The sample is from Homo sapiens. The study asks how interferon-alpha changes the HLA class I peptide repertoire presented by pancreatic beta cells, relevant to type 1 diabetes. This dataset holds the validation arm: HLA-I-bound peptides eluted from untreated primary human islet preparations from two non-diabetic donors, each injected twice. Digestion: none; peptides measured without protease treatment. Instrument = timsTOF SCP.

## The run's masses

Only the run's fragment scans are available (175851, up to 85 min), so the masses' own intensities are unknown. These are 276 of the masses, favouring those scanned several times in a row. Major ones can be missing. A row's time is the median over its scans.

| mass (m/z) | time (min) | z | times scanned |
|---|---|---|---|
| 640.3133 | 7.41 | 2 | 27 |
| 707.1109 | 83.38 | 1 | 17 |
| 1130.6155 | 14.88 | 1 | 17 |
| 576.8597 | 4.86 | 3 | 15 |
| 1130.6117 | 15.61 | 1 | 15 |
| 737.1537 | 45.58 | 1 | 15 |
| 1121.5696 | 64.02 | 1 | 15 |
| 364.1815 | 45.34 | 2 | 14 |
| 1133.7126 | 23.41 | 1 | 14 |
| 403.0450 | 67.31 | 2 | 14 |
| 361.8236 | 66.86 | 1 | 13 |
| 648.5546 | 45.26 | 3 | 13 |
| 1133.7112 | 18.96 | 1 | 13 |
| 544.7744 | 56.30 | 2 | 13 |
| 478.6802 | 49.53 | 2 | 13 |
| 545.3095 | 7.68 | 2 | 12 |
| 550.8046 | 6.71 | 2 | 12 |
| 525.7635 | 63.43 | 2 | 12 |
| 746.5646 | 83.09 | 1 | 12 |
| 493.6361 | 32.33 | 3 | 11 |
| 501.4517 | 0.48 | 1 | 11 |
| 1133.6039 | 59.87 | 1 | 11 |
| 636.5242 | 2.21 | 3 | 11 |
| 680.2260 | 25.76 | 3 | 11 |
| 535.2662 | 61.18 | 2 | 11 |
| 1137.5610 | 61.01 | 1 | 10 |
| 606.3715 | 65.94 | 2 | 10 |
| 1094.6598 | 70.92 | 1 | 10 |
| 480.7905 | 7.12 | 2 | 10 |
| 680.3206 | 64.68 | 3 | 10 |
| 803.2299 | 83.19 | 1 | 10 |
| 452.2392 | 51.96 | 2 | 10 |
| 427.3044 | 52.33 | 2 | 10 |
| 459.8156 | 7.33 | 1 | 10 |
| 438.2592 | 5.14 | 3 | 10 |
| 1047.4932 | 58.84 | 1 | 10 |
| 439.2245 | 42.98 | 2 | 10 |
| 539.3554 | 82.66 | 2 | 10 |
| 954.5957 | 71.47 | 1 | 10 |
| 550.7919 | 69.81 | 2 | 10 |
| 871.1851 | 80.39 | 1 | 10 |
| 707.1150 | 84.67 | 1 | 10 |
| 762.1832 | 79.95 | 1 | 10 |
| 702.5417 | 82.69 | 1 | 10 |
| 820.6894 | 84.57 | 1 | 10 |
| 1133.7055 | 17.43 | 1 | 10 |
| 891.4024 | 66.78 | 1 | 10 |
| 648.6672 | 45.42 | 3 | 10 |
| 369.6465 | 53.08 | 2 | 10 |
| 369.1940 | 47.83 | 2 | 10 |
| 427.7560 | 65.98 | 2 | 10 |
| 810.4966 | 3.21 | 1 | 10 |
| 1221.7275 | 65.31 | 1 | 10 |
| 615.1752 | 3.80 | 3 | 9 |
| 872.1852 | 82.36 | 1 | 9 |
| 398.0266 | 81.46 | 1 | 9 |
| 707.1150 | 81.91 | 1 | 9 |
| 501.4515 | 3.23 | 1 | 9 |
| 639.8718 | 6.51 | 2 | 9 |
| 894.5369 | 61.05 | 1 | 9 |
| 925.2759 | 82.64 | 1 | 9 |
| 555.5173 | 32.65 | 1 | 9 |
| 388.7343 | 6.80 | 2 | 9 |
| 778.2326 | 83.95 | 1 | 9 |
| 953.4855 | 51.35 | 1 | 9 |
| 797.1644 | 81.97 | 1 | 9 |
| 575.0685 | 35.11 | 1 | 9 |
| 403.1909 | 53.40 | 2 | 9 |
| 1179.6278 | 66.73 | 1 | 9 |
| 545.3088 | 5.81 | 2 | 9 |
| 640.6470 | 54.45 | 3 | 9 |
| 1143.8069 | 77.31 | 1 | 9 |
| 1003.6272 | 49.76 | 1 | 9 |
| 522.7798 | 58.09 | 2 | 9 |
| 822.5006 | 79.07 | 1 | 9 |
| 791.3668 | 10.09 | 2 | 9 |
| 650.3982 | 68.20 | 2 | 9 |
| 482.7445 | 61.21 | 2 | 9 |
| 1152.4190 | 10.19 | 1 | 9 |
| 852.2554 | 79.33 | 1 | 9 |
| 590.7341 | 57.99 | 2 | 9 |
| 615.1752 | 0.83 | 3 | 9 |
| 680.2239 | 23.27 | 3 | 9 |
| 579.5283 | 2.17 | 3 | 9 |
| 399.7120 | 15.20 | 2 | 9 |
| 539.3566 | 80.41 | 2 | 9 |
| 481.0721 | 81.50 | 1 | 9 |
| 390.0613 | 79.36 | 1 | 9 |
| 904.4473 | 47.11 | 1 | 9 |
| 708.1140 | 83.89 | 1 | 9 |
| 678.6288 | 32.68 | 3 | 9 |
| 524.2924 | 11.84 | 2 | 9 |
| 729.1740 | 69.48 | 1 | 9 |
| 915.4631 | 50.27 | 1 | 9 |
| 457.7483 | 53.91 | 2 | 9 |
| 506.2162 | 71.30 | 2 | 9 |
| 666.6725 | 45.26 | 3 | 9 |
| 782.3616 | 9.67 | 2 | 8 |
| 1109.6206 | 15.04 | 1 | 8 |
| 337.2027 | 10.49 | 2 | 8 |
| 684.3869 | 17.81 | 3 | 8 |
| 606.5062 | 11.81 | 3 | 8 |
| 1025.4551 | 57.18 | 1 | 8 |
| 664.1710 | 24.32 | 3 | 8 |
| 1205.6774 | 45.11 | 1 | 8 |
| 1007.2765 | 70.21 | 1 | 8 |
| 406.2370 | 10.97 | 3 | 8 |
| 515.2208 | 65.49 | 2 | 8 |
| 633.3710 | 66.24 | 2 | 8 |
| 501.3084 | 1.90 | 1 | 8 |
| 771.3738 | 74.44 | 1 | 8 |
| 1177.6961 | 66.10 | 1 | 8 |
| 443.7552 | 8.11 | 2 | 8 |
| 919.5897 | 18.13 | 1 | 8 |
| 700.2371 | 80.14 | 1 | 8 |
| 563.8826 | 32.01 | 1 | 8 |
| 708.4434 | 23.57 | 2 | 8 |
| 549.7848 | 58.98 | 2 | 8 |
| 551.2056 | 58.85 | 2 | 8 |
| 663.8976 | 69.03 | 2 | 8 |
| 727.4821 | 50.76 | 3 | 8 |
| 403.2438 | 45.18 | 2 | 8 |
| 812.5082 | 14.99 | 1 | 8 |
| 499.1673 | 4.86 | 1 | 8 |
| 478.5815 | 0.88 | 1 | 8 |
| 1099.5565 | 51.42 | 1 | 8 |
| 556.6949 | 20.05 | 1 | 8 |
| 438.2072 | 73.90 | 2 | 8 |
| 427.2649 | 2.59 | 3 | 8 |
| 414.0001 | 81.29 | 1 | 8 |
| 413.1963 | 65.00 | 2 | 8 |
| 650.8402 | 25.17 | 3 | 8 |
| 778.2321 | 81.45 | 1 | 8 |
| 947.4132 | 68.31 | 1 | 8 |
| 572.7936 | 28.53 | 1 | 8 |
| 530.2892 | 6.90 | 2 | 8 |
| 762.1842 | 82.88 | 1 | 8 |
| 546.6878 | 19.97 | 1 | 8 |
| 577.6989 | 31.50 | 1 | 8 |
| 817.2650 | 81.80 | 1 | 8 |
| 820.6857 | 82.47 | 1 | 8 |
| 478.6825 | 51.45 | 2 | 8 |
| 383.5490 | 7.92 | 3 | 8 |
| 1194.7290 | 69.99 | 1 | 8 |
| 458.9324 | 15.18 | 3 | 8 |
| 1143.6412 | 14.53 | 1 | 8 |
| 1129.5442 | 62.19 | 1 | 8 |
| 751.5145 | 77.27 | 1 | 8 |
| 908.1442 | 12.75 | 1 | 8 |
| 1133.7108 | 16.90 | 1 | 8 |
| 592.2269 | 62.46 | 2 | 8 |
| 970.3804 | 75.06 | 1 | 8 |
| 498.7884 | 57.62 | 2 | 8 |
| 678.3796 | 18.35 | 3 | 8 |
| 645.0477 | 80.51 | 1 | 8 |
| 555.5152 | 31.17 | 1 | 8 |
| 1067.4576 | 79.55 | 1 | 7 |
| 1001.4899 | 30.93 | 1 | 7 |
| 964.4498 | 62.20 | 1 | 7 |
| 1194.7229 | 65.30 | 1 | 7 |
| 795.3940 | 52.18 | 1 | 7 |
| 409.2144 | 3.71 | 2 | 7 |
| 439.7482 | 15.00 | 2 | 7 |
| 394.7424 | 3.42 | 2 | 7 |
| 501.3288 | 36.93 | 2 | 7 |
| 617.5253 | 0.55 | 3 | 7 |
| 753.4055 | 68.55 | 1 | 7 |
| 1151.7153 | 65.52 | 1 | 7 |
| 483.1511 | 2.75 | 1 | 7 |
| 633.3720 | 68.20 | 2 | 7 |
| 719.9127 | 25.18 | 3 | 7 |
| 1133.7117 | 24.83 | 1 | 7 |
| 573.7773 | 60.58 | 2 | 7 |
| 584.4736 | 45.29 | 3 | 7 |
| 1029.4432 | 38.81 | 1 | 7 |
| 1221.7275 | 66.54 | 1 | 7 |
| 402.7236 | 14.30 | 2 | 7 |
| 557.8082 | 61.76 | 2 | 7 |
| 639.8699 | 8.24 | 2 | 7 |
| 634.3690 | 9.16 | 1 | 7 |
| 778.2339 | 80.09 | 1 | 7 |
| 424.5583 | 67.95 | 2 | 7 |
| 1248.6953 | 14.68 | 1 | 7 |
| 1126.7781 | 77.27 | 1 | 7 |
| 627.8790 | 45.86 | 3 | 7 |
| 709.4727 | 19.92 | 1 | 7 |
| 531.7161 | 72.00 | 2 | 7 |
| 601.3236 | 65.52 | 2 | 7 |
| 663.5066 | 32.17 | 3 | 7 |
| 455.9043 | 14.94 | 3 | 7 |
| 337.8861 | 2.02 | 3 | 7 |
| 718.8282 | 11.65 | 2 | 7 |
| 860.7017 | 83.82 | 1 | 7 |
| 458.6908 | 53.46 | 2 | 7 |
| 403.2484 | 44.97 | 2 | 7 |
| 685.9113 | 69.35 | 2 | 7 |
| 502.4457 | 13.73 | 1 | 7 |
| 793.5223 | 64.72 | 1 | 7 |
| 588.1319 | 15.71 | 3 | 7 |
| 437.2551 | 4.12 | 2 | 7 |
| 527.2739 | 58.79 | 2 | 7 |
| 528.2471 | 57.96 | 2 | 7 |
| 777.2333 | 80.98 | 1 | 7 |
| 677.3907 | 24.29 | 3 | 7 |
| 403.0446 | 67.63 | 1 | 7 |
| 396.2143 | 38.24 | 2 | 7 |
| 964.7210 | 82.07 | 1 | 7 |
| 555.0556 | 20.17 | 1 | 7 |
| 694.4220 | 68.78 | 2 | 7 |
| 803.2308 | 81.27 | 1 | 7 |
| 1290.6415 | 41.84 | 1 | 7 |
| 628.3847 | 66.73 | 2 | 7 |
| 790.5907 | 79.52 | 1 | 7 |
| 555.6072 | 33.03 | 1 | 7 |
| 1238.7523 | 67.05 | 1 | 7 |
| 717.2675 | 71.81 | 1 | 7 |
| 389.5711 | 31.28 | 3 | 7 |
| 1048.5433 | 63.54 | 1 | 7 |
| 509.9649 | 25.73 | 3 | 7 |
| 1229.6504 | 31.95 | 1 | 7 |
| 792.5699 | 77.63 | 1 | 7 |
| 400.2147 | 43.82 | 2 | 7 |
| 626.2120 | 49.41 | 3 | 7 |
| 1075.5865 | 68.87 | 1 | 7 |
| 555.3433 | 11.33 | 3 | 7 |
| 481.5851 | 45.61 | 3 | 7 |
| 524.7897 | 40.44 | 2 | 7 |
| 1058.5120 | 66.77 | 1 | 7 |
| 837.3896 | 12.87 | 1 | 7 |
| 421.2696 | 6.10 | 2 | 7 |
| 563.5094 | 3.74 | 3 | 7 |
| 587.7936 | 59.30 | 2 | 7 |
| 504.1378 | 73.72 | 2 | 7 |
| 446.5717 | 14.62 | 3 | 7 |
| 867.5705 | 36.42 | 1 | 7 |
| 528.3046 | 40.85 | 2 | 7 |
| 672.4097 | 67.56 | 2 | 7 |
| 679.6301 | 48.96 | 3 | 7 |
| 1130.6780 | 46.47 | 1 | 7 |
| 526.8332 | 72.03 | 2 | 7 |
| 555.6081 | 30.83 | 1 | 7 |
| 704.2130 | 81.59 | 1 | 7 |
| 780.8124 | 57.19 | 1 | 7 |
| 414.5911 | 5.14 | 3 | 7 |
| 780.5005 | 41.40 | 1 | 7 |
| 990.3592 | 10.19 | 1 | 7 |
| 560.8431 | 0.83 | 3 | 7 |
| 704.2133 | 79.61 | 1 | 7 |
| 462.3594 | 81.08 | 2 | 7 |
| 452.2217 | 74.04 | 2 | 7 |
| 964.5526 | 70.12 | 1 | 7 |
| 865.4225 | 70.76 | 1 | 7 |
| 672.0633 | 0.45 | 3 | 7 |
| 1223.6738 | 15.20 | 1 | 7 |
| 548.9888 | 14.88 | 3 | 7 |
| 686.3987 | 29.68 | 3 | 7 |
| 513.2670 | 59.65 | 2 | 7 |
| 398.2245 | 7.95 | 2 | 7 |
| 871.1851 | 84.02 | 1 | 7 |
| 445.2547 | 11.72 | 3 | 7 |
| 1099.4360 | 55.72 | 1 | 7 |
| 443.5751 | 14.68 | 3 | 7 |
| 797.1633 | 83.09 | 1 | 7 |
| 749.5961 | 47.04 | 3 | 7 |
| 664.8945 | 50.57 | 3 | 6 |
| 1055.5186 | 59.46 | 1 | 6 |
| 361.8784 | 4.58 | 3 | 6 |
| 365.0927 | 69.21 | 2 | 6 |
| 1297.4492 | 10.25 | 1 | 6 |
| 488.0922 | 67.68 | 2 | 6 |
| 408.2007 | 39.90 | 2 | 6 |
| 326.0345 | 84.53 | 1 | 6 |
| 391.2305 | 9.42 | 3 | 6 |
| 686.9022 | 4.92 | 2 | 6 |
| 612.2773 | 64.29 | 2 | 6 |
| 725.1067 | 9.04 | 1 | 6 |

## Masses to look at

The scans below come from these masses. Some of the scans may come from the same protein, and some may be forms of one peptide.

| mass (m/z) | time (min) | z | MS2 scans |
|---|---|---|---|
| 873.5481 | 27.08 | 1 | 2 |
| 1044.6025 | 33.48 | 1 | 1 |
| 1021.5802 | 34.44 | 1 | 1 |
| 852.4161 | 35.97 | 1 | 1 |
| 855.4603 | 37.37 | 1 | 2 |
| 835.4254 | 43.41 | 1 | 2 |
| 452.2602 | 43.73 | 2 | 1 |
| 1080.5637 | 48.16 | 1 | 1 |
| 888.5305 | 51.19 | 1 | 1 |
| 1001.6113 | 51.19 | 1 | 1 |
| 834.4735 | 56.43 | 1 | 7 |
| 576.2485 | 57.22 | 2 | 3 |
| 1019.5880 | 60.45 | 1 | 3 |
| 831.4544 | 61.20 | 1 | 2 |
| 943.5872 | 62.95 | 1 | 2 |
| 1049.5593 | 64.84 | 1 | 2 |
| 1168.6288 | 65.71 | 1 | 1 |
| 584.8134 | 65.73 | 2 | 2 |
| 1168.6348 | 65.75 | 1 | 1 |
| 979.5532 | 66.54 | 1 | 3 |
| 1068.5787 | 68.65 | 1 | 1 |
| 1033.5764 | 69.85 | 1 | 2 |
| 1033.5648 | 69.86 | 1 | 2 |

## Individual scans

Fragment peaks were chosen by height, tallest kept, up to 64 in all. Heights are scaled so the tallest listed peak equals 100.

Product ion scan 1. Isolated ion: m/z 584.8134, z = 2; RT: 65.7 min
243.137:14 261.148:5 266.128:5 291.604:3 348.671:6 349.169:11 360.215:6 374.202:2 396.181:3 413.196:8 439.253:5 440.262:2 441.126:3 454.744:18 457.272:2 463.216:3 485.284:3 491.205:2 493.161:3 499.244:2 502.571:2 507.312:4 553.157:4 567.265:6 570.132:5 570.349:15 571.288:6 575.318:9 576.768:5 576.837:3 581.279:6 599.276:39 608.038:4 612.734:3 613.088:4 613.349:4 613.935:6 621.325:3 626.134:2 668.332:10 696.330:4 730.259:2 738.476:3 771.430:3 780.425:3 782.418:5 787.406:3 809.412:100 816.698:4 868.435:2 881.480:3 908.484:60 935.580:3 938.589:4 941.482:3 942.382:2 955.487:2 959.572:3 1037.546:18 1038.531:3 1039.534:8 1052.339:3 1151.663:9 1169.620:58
Candidates:
* HQFWPLVEI	99%
Ions assigned: y2-H2O = 243.14; y2 = 261.15; b2 = 266.13; b5^2 = 348.67; y3 = 360.22; b3 = 413.20; int PLVE = 439.25; int PLVE+i = 440.26; b7^2 = 454.74; y5 = 570.35; a4 = 571.29; b4-H2O = 581.28; b4 = 599.28; a5 = 668.33; b5 = 696.33; b6 = 809.41; b7 = 908.48; b8 = 1037.55

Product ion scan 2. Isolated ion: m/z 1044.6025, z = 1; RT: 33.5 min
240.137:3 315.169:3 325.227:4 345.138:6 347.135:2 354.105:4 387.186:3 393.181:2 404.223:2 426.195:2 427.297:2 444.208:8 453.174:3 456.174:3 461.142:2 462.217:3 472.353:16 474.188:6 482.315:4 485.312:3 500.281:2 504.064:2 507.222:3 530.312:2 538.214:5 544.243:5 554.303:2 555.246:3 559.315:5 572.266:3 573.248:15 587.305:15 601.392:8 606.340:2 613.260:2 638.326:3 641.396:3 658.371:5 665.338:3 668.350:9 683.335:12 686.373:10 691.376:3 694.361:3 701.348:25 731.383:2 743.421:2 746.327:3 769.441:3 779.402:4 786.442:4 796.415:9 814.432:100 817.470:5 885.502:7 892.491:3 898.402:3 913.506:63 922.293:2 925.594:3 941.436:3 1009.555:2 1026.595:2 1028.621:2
Candidates:
* VQSEEKLVI	99%
Ions assigned: b3 = 315.17; int QSE = 345.14; int EEK = 387.19; b4-H2O = 426.20; b4 = 444.21; y4 = 472.35; int QSEE = 474.19; b5-H2O = 555.25; b5 = 573.25; y5 = 601.39; b6-H2O = 683.34; b6 = 701.35; a7 = 786.44; b7-H2O = 796.42; b7 = 814.43; y7 = 817.47; a8 = 885.50; b8 = 913.51; parent-H2O = 1026.60

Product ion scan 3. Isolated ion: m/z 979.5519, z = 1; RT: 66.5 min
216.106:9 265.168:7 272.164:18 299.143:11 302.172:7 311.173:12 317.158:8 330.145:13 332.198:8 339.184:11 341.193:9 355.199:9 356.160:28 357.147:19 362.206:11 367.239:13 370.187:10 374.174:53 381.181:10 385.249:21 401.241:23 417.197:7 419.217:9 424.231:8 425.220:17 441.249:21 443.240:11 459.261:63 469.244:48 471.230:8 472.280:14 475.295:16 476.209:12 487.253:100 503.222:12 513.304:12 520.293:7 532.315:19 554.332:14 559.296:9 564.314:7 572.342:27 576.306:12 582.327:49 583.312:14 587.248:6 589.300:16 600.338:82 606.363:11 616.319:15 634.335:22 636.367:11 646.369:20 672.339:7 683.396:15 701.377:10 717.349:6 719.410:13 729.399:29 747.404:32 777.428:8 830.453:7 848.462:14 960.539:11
Candidates:
* SQTGIIFTL	99%
Ions assigned: b2 = 216.11; int TGI = 272.16; b3 = 317.16; b4-H2O = 356.16; b4-NH3 = 357.15; y3-H2O = 362.21; b4 = 374.17; int TGII = 385.25; a5 = 459.26; b5-H2O = 469.24; y4-H2O = 475.30; b5 = 487.25; a6 = 572.34; b6-H2O = 582.33; b6-NH3 = 583.31; b6 = 600.34; y5 = 606.36; a7 = 719.41; b7-H2O = 729.40; b7 = 747.40; b8-H2O = 830.45; b8 = 848.46

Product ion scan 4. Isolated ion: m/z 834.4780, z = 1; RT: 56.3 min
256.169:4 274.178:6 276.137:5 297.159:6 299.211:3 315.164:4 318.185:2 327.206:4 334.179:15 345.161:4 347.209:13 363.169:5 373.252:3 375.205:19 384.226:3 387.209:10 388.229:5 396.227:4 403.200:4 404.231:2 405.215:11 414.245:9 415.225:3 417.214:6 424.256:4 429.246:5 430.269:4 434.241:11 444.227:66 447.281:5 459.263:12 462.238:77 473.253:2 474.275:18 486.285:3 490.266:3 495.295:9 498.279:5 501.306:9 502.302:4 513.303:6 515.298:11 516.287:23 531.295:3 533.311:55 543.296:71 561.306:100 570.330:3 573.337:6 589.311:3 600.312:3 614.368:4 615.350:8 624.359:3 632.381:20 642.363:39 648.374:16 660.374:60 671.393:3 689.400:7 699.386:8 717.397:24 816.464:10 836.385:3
Candidates:
* SVFAGVVGV	99%
Ions assigned: y3-H2O = 256.17; y3 = 274.18; int FAG = 276.14; int VFA = 318.19; int AGVV = 327.21; b3 = 334.18; int VFAG = 375.21; b4-H2O = 387.21; b4 = 405.22; y5 = 430.27; a5 = 434.24; b5-H2O = 444.23; b5 = 462.24; y6 = 501.31; y6+i = 502.30; a6 = 533.31; b6-H2O = 543.30; b6 = 561.31; a7 = 632.38; b7-H2O = 642.36; y7 = 648.37; b7 = 660.37; a8 = 689.40; b8-H2O = 699.39; b8 = 717.40; parent-H2O = 816.46

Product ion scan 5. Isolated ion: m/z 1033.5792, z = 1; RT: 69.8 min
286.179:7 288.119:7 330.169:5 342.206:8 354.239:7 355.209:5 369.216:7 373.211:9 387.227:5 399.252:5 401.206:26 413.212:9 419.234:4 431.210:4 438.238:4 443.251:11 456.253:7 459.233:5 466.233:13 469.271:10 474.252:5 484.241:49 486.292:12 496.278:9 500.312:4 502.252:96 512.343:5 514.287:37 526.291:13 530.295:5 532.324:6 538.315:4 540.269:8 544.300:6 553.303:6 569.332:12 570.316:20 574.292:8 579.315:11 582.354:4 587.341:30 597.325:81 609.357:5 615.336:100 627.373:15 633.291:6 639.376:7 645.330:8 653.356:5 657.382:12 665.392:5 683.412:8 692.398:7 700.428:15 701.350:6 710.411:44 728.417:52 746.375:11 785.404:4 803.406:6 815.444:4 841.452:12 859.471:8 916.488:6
Candidates:
* TLATDILMGV	99%
Ions assigned: b3 = 286.18; int ATD = 288.12; int TDI = 330.17; int DIL = 342.21; b4 = 387.23; int LATD = 401.21; y4 = 419.23; int TDIL = 443.25; a5 = 474.25; b5-H2O = 484.24; b5 = 502.25; y5 = 532.32; a6 = 587.34; b6-H2O = 597.33; b6 = 615.34; a7 = 700.43; b7-H2O = 710.41; b7 = 728.42; b8-H2O = 841.45; b8 = 859.47; b9 = 916.49

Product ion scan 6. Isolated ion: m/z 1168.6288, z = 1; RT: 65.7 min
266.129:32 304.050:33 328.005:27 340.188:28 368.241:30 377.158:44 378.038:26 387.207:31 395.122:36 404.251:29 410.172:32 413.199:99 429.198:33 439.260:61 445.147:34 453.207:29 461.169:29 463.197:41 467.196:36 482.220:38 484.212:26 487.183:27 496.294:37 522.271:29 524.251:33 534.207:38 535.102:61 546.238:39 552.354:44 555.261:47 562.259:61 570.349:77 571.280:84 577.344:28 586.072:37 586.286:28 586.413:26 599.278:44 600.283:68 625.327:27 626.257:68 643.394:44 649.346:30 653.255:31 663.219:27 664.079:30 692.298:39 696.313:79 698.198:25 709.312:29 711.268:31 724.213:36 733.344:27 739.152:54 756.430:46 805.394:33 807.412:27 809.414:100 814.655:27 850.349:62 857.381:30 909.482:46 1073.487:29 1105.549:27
The same neutral mass as scan 1, in a different charge state and at about the same time. Shared peaks include that scan's b2, b3, b4, b6 and y5.
Candidates:
* HQFWPLVEI	99%
Ions assigned: b2 = 266.13; b3 = 413.20; int PLVE = 439.26; int WPLV = 496.29; y5-H2O = 552.35; y5 = 570.35; a4 = 571.28; b4 = 599.28; b5 = 696.31; y6 = 756.43; b6 = 809.41

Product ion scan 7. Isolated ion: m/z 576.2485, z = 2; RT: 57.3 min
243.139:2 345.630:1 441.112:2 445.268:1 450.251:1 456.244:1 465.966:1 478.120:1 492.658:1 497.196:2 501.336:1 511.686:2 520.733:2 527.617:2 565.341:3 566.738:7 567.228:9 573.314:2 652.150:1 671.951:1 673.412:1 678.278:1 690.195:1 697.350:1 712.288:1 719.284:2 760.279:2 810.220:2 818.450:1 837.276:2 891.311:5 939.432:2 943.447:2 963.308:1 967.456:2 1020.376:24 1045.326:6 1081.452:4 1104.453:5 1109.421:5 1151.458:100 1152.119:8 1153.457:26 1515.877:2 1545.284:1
Candidates: no peptide assigned

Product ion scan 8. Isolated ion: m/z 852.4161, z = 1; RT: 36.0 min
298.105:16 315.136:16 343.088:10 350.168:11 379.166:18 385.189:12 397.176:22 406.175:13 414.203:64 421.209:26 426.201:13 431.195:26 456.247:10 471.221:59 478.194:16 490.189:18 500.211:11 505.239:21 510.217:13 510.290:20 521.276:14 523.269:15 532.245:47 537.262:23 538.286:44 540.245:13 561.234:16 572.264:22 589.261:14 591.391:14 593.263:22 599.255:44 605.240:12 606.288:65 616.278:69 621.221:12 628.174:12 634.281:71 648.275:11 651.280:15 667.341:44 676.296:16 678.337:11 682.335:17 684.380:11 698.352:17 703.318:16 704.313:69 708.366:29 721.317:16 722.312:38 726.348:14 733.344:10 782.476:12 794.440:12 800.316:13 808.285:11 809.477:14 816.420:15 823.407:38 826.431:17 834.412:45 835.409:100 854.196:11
Candidates:
* GQEVGYSI	99%
Ions assigned: b3 = 315.14; b4-NH3 = 397.18; b4 = 414.20; y4-H2O = 421.21; b5 = 471.22; y5 = 538.29; a6 = 606.29; b6-H2O = 616.28; b6 = 634.28; y6 = 667.34; b7-H2O = 703.32; b7-NH3 = 704.31; b7 = 721.32; parent-H2O = 834.41; parent-NH3 = 835.41

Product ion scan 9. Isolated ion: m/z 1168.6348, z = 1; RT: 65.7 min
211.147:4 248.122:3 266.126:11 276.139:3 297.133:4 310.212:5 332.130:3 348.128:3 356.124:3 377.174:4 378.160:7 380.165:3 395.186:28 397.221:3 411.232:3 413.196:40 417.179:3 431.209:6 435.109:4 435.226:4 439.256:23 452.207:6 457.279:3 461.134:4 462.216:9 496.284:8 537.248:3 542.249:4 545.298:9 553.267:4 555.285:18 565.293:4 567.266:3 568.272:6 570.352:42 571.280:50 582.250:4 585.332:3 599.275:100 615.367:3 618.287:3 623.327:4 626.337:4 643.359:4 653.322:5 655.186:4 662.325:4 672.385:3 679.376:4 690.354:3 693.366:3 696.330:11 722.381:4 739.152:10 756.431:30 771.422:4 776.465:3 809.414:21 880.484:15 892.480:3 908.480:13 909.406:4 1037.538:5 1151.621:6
The same precursor as scan 6 and at about the same time. Recurring here: that scan's b2, b3, b4, b6, y5 and y6.
Candidates:
* HQFWPLVEI	99%
Ions assigned: int PL = 211.15; b2 = 266.13; int QF = 276.14; int PLV = 310.21; int WPL = 397.22; b3 = 413.20; int FWP = 431.21; int PLVE = 439.26; int QFW = 462.22; y5 = 570.35; a4 = 571.28; b4-NH3 = 582.25; b4 = 599.28; b5 = 696.33; y6 = 756.43; b6 = 809.41; a7 = 880.48; b7 = 908.48; b8 = 1037.54

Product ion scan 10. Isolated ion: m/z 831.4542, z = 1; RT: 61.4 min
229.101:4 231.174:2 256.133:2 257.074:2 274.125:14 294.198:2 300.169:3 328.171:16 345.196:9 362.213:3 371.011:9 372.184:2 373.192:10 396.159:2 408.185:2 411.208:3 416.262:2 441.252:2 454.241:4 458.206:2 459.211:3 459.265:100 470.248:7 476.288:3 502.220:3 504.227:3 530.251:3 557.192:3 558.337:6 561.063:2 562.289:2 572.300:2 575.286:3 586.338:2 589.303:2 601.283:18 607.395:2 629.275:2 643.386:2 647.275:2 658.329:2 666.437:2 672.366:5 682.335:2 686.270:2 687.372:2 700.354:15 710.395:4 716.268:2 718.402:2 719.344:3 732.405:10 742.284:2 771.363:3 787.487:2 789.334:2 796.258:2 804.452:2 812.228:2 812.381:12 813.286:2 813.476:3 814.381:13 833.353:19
Candidates:
* MAAVPMVL	99%
Ions assigned: int PM = 229.10; y2 = 231.17; b3 = 274.13; int VPM = 328.17; a4 = 345.20; y3 = 362.21; b4 = 373.19; y4-H2O = 441.25; y4 = 459.27; b5 = 470.25; y5 = 558.34; b6 = 601.28; a7 = 672.37; b7-H2O = 682.34; b7 = 700.35

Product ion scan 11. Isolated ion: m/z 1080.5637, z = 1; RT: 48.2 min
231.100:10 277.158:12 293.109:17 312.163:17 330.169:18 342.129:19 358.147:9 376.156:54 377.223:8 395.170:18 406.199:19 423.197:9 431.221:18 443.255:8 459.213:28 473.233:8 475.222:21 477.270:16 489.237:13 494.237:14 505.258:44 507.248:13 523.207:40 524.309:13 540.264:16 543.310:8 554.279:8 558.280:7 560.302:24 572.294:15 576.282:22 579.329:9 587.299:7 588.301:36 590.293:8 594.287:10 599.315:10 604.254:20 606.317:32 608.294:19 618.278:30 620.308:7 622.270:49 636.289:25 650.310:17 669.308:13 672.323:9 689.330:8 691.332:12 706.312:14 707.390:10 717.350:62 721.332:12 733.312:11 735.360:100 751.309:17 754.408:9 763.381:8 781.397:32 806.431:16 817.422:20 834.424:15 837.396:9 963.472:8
Candidates:
* VLYETEVEV	99%
Ions assigned: int TEV = 330.17; int LYE = 406.20; int ETEV = 459.21; y4 = 475.22; a4 = 477.27; b4 = 505.26; int LYET = 507.25; int YETE = 523.21; y5-H2O = 558.28; y5 = 576.28; b5-H2O = 588.30; b5 = 606.32; b6-H2O = 717.35; b6 = 735.36; a7 = 806.43; b7 = 834.42; b8 = 963.47

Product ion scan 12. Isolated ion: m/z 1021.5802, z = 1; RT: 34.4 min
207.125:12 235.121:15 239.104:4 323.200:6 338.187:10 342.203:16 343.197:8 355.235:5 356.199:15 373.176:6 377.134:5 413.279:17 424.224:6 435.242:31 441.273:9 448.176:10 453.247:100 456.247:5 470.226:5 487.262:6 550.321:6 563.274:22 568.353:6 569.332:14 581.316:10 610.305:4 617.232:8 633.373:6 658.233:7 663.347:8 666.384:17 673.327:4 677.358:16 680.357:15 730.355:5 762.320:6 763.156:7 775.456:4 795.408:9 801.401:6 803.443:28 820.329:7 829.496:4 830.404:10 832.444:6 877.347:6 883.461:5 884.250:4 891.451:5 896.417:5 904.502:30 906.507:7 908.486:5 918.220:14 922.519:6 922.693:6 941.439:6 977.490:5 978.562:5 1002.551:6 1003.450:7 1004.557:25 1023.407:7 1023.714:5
Candidates:
* LLDVQPHTV	99%
Ions assigned: int PH-CO = 207.13; int PH = 235.12; y3-H2O = 338.19; b3 = 342.20; y3 = 356.20; a4 = 413.28; y4-H2O = 435.24; b4 = 441.27; y4 = 453.25; int LDVQ = 456.25; b5 = 569.33; y6-NH3 = 663.35; b6 = 666.38; a7 = 775.46; y7 = 795.41; b7 = 803.44; y8-NH3 = 891.45; b8 = 904.50; y8 = 908.49

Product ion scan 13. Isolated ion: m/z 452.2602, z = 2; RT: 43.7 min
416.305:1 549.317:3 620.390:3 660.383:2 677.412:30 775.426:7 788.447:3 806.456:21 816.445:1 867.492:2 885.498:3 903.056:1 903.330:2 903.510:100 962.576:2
Candidates:
* PEGGFLRK	98%
Ions assigned: y3 = 416.31; y5 = 620.39; y6-NH3 = 660.38; y6 = 677.41; y7-H2O = 788.45; y7 = 806.46; parent = 903.51

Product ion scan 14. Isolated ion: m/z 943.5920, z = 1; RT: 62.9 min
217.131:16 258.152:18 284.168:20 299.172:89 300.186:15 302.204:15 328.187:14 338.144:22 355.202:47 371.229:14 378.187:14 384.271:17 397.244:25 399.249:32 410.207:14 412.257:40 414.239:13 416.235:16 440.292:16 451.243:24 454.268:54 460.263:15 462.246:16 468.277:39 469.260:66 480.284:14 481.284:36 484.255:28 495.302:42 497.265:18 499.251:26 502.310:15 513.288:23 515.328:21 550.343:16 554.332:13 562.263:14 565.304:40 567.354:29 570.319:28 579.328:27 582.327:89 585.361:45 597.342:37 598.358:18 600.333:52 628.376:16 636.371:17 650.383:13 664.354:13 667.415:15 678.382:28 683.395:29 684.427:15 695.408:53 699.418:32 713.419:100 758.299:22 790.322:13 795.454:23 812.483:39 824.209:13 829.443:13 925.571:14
Candidates:
* VQAITSLVL	95%
Ions assigned: b3 = 299.17; int SLV = 300.19; b4 = 412.26; int QAIT = 414.24; b5-H2O = 495.30; b6-H2O = 582.33; b6 = 600.33; b7-H2O = 695.41; b7 = 713.42; b8-NH3 = 795.45; b8 = 812.48; parent-H2O = 925.57

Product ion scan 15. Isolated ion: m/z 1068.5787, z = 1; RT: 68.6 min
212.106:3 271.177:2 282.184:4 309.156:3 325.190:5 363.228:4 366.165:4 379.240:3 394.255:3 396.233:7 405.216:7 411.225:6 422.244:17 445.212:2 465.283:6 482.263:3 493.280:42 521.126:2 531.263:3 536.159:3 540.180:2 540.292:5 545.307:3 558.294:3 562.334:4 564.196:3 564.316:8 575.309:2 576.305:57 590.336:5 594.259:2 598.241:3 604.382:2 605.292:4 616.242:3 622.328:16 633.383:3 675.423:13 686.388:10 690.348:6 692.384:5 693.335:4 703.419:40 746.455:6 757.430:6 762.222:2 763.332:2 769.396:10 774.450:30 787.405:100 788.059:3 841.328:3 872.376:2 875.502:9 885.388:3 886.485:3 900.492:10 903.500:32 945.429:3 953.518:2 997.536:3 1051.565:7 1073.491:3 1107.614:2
Candidates:
* APLPNPLAEF	99%
Ions assigned: int PN = 212.11; b3 = 282.18; int PNP = 309.16; int LPN = 325.19; y3 = 366.17; b4 = 379.24; int NPLA = 396.23; int PLAE = 411.23; int PLPN = 422.24; a5 = 465.28; b5 = 493.28; y5-H2O = 558.29; a6 = 562.33; y5 = 576.31; b6 = 590.34; int PNPLAE = 622.33; a7 = 675.42; b7-NH3 = 686.39; y6 = 690.35; b7 = 703.42; a8 = 746.46; b8-NH3 = 757.43; y7-H2O = 769.40; b8 = 774.45; y7 = 787.41; a9 = 875.50; b9-NH3 = 886.49; y8 = 900.49; b9 = 903.50; y9 = 997.54; parent-NH3 = 1051.57

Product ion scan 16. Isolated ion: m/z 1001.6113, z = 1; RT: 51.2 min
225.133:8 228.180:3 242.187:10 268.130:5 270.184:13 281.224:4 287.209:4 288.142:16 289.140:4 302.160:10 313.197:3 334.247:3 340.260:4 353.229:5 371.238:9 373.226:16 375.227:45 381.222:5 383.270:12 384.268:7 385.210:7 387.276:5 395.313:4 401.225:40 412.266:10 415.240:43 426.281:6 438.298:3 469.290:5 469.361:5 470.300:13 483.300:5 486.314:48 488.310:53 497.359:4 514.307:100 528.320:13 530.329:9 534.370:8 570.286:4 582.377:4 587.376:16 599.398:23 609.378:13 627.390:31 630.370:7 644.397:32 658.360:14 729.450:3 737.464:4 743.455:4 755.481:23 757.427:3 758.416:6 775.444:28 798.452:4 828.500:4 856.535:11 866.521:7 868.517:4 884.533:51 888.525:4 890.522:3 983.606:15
Candidates:
* ILMGVLKEV	99%
Ions assigned: int LK = 242.19; int GVL = 270.18; int MGV = 288.14; int MGV+i = 289.14; y3 = 375.23; int LMGV = 401.23; b4 = 415.24; y4-H2O = 470.30; a5 = 486.31; y4 = 488.31; b5 = 514.31; y5 = 587.38; a6 = 599.40; b6-H2O = 609.38; b6 = 627.39; y6 = 644.40; b7-H2O = 737.46; b7 = 755.48; y7-H2O = 757.43; y7-NH3 = 758.42; y7 = 775.44; a8 = 856.54; b8-H2O = 866.52; b8 = 884.53; y8 = 888.53; parent-H2O = 983.61

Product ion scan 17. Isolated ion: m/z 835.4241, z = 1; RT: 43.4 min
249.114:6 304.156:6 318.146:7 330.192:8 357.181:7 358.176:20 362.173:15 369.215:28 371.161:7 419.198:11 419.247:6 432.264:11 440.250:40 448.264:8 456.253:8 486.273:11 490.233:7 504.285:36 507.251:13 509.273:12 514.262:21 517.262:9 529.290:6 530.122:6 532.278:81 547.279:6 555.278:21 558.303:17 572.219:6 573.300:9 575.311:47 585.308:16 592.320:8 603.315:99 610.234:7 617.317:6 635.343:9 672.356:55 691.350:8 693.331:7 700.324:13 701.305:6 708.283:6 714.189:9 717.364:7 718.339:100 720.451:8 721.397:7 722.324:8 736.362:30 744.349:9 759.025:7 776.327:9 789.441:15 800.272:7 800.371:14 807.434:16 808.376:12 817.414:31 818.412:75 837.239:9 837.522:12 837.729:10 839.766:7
Candidates:
* YPTGLADV	99%
Ions assigned: y3 = 304.16; int GLAD = 357.18; b3 = 362.17; int PTGL = 369.22; b4 = 419.20; int PTGLA = 440.25; y5-H2O = 456.25; a5 = 504.29; b5-H2O = 514.26; b5 = 532.28; int PTGLAD = 555.28; y6 = 575.31; b6-H2O = 585.31; b6 = 603.32; y7 = 672.36; b7-H2O = 700.32; b7 = 718.34; parent-H2O = 817.41; parent-NH3 = 818.41

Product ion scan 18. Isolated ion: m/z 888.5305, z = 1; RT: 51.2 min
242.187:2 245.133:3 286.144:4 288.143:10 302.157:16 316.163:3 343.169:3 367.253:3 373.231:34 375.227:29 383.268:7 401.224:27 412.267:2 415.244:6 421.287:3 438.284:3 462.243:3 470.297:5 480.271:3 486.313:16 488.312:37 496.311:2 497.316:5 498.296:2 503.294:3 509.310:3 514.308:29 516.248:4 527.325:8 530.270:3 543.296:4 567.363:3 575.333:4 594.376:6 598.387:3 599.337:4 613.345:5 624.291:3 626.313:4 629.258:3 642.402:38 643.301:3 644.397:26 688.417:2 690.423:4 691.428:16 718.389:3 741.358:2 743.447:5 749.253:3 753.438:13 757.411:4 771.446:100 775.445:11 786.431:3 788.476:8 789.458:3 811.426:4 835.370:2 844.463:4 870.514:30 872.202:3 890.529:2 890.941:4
Compared with scan 16, this peptide measures about 113.08 Da lighter. Shared peaks include scan 16's y3, y4, y6 and y7. Shifted by that mass: scan 16's b4 to 302.16 (b3 here), b5 to 401.22 (b4 here), b6 to 514.31 (b5 here), b7 to 642.40 (b6 here), b8 to 771.45 (b7 here).
Candidates:
* LMGVLKEV	99%
Ions assigned: int LK = 242.19; b2 = 245.13; int MGV = 288.14; b3 = 302.16; a4 = 373.23; y3 = 375.23; b4 = 401.22; y4-H2O = 470.30; a5 = 486.31; y4 = 488.31; b5 = 514.31; b6 = 642.40; y6 = 644.40; a7 = 743.45; b7-H2O = 753.44; b7 = 771.45; y7 = 775.45; parent-H2O = 870.51

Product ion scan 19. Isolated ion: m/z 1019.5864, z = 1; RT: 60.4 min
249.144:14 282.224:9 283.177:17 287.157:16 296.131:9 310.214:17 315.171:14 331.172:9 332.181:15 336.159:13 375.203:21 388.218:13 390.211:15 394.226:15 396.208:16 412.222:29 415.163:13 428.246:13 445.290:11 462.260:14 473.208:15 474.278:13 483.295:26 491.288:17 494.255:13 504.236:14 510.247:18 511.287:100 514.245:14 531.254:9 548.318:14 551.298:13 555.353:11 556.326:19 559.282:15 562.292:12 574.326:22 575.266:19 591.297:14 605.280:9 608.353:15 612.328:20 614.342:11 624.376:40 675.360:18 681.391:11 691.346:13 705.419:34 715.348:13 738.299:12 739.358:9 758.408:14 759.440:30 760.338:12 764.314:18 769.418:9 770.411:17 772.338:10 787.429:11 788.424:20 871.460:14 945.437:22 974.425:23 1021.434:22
Candidates:
* SLNPVIYTI	95%
Ions assigned: int PVI = 310.21; b3 = 315.17; y3 = 396.21; b4 = 412.22; a5 = 483.30; y4-H2O = 491.29; b5-NH3 = 494.26; b5 = 511.29; int PVIYT = 574.33; y5 = 608.35; b6 = 624.38; y6 = 705.42; a7 = 759.44; b7-H2O = 769.42; b7-NH3 = 770.41; b7 = 787.43; b8-NH3 = 871.46

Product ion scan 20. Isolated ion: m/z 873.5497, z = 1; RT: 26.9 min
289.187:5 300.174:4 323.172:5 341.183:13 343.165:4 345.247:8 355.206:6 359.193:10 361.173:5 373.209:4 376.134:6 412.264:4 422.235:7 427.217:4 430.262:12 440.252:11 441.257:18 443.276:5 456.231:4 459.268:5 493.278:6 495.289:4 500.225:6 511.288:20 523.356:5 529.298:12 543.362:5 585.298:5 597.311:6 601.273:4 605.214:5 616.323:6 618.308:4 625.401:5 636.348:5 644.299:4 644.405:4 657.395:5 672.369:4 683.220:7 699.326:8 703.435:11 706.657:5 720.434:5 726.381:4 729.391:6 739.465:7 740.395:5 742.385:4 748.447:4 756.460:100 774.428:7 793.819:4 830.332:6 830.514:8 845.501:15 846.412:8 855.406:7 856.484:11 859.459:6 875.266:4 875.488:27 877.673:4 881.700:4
Candidates:
* AVTSVAKVV	99%
Ions assigned: b4-H2O = 341.18; y3 = 345.25; b4 = 359.19; b5-H2O = 440.25; b6-H2O = 511.29; b6 = 529.30; b7 = 657.40; y7 = 703.44; b8 = 756.46

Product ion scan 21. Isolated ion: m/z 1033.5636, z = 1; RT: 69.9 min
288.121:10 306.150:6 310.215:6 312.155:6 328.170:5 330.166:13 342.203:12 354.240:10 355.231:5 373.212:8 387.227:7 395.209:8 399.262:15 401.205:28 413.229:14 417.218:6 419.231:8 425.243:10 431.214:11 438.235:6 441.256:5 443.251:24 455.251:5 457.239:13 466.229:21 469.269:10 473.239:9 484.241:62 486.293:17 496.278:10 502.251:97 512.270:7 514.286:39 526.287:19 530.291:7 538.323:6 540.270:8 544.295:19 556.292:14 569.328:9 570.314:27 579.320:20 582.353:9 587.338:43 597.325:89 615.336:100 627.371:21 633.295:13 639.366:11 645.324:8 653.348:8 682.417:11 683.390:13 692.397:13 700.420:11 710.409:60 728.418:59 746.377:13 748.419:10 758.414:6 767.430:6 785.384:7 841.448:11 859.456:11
The same precursor as scan 5 and at about the same time. The peaks in common include that scan's b4, b5, b6, b7, b8 and y4.
Candidates:
* TLATDILMGV	99%
Ions assigned: int ATD = 288.12; y3 = 306.15; int TDI-H2O = 312.16; int TDI = 330.17; int DIL = 342.20; b4 = 387.23; int LATD = 401.21; y4 = 419.23; int TDIL = 443.25; int DILM = 473.24; b5-H2O = 484.24; b5 = 502.25; a6 = 587.34; b6-H2O = 597.33; b6 = 615.34; a7 = 700.42; b7-H2O = 710.41; b7 = 728.42; b8-H2O = 841.45; b8 = 859.46

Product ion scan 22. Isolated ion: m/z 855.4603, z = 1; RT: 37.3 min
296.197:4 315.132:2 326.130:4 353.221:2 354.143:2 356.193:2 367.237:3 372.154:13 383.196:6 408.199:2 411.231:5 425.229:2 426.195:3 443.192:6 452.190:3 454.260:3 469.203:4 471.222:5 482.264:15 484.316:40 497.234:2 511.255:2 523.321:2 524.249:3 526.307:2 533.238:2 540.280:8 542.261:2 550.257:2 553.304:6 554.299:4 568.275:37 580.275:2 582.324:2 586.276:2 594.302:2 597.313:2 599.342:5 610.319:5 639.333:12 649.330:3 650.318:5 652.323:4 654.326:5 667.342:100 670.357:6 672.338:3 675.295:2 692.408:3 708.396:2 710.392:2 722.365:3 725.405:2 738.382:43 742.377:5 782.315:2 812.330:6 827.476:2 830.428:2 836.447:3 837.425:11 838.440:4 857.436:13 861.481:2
Candidates:
* GQADPVVAV	99%
Ions assigned: int PVV = 296.20; int QAD = 315.13; b4-H2O = 354.14; int PVVA = 367.24; b4 = 372.15; int ADPV = 383.20; int DPVV = 411.23; b5 = 469.20; y5 = 484.32; a6 = 540.28; b6-H2O = 550.26; b6 = 568.28; y6 = 599.34; b7-H2O = 649.33; b7-NH3 = 650.32; b7 = 667.34; a8 = 710.39; b8 = 738.38; parent-NH3 = 838.44

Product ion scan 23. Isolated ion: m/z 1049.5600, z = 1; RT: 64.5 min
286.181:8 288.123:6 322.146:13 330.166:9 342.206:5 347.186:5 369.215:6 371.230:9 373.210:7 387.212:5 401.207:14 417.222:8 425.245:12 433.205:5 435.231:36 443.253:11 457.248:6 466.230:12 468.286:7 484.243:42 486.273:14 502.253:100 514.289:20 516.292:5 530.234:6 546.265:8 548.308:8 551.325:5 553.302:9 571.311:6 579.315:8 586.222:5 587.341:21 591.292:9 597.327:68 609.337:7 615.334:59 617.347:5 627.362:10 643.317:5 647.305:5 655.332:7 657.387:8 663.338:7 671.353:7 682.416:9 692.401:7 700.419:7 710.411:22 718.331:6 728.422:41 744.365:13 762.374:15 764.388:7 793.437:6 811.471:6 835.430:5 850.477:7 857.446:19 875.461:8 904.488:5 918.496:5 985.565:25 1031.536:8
Relative to scan 5, this peptide measures about 15.98 Da heavier. The peaks in common include scan 5's b3, b5, b6 and b7. Shifted by that mass: scan 5's b8 to 875.46, y5 to 548.31.
Candidates:
* TLATDILM(ox)GV	99%
Ions assigned: b3 = 286.18; int ATD = 288.12; y3 = 322.15; int TDI = 330.17; int DIL = 342.21; y4-CH4SO = 371.23; int LATD = 401.21; y4-H2O = 417.22; y4 = 435.23; int TDIL = 443.25; b5-H2O = 484.24; b5 = 502.25; y5 = 548.31; a6 = 587.34; b6-H2O = 597.33; b6 = 615.33; y6 = 663.34; a7 = 700.42; b7-H2O = 710.41; b7 = 728.42; y7 = 764.39; b8-CH4SO = 811.47; y8 = 835.43; b8-H2O = 857.45; b8 = 875.46; parent-CH4SO = 985.57; parent-H2O = 1031.54

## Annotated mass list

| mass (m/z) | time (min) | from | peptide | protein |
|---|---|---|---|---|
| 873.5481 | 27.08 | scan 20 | AVTSVAKVV | IFI27 |
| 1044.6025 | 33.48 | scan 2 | VQSEEKLVI | EXOC4 |
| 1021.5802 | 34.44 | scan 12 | LLDVQPHTV | MPP7 |
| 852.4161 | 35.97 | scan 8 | GQEVGYSI | DHX15 |
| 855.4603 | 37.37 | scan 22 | GQADPVVAV | HTT |
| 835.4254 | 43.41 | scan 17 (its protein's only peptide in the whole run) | YPTGLADV | ADM (rests on one peptide) |
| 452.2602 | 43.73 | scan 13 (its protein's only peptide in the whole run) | PEGGFLRK | LPGAT1 (rests on one peptide) |
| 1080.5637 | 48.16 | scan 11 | VLYETEVEV | GUCY1A1 |
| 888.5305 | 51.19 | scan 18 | LMGVLKEV | DHX15 |
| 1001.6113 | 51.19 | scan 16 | ILMGVLKEV | DHX15 |
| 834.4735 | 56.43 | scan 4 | SVFAGVVGV | GUCY1A1 |
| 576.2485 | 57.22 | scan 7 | not assigned | - |
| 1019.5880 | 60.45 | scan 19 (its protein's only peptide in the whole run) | SLNPVIYTI | ADRA2A (or a close relative) (rests on one peptide) |
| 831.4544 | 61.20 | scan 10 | MAAVPMVL | IFI27 |
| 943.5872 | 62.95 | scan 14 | VQAITSLVL | HTT |
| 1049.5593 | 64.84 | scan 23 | TLATDILM(ox)GV | DHX15 |
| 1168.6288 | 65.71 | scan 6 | HQFWPLVEI | FZD8 (or a close relative) |
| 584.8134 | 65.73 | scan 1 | HQFWPLVEI | FZD8 (or a close relative) |
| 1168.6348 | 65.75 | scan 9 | HQFWPLVEI | FZD8 (or a close relative) |
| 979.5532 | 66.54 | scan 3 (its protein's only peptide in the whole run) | SQTGIIFTL | ATP2B3 (or a close relative) (rests on one peptide) |
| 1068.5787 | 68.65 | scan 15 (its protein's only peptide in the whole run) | APLPNPLAEF | KLHL42 (rests on one peptide) |
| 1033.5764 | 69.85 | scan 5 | TLATDILMGV | DHX15 |
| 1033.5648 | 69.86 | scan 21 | TLATDILMGV | DHX15 |

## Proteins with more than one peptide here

- Scans 4 and 11: 2 peptides of Guanylate cyclase soluble subunit alpha-1 (GUCY1A1, Q02108). These scans cover residues 225-233 and 581-589 of its 690 residues.
- Scans 5, 8, 16, 18, 21 and 23: 4 peptides of ATP-dependent RNA helicase DHX15 (DHX15, O43143). These scans cover residues 214-221 and 266-279 of its 795 residues.
- Scans 10 and 20: 2 peptides of Interferon alpha-inducible protein 27, mitochondrial (IFI27, P40305). These scans cover residues 10-18 and 44-51 of its 122 residues.
- Scans 14 and 22: 2 peptides of Huntingtin (HTT, P42858). These scans cover residues 945-953 and 2503-2511 of its 3142 residues.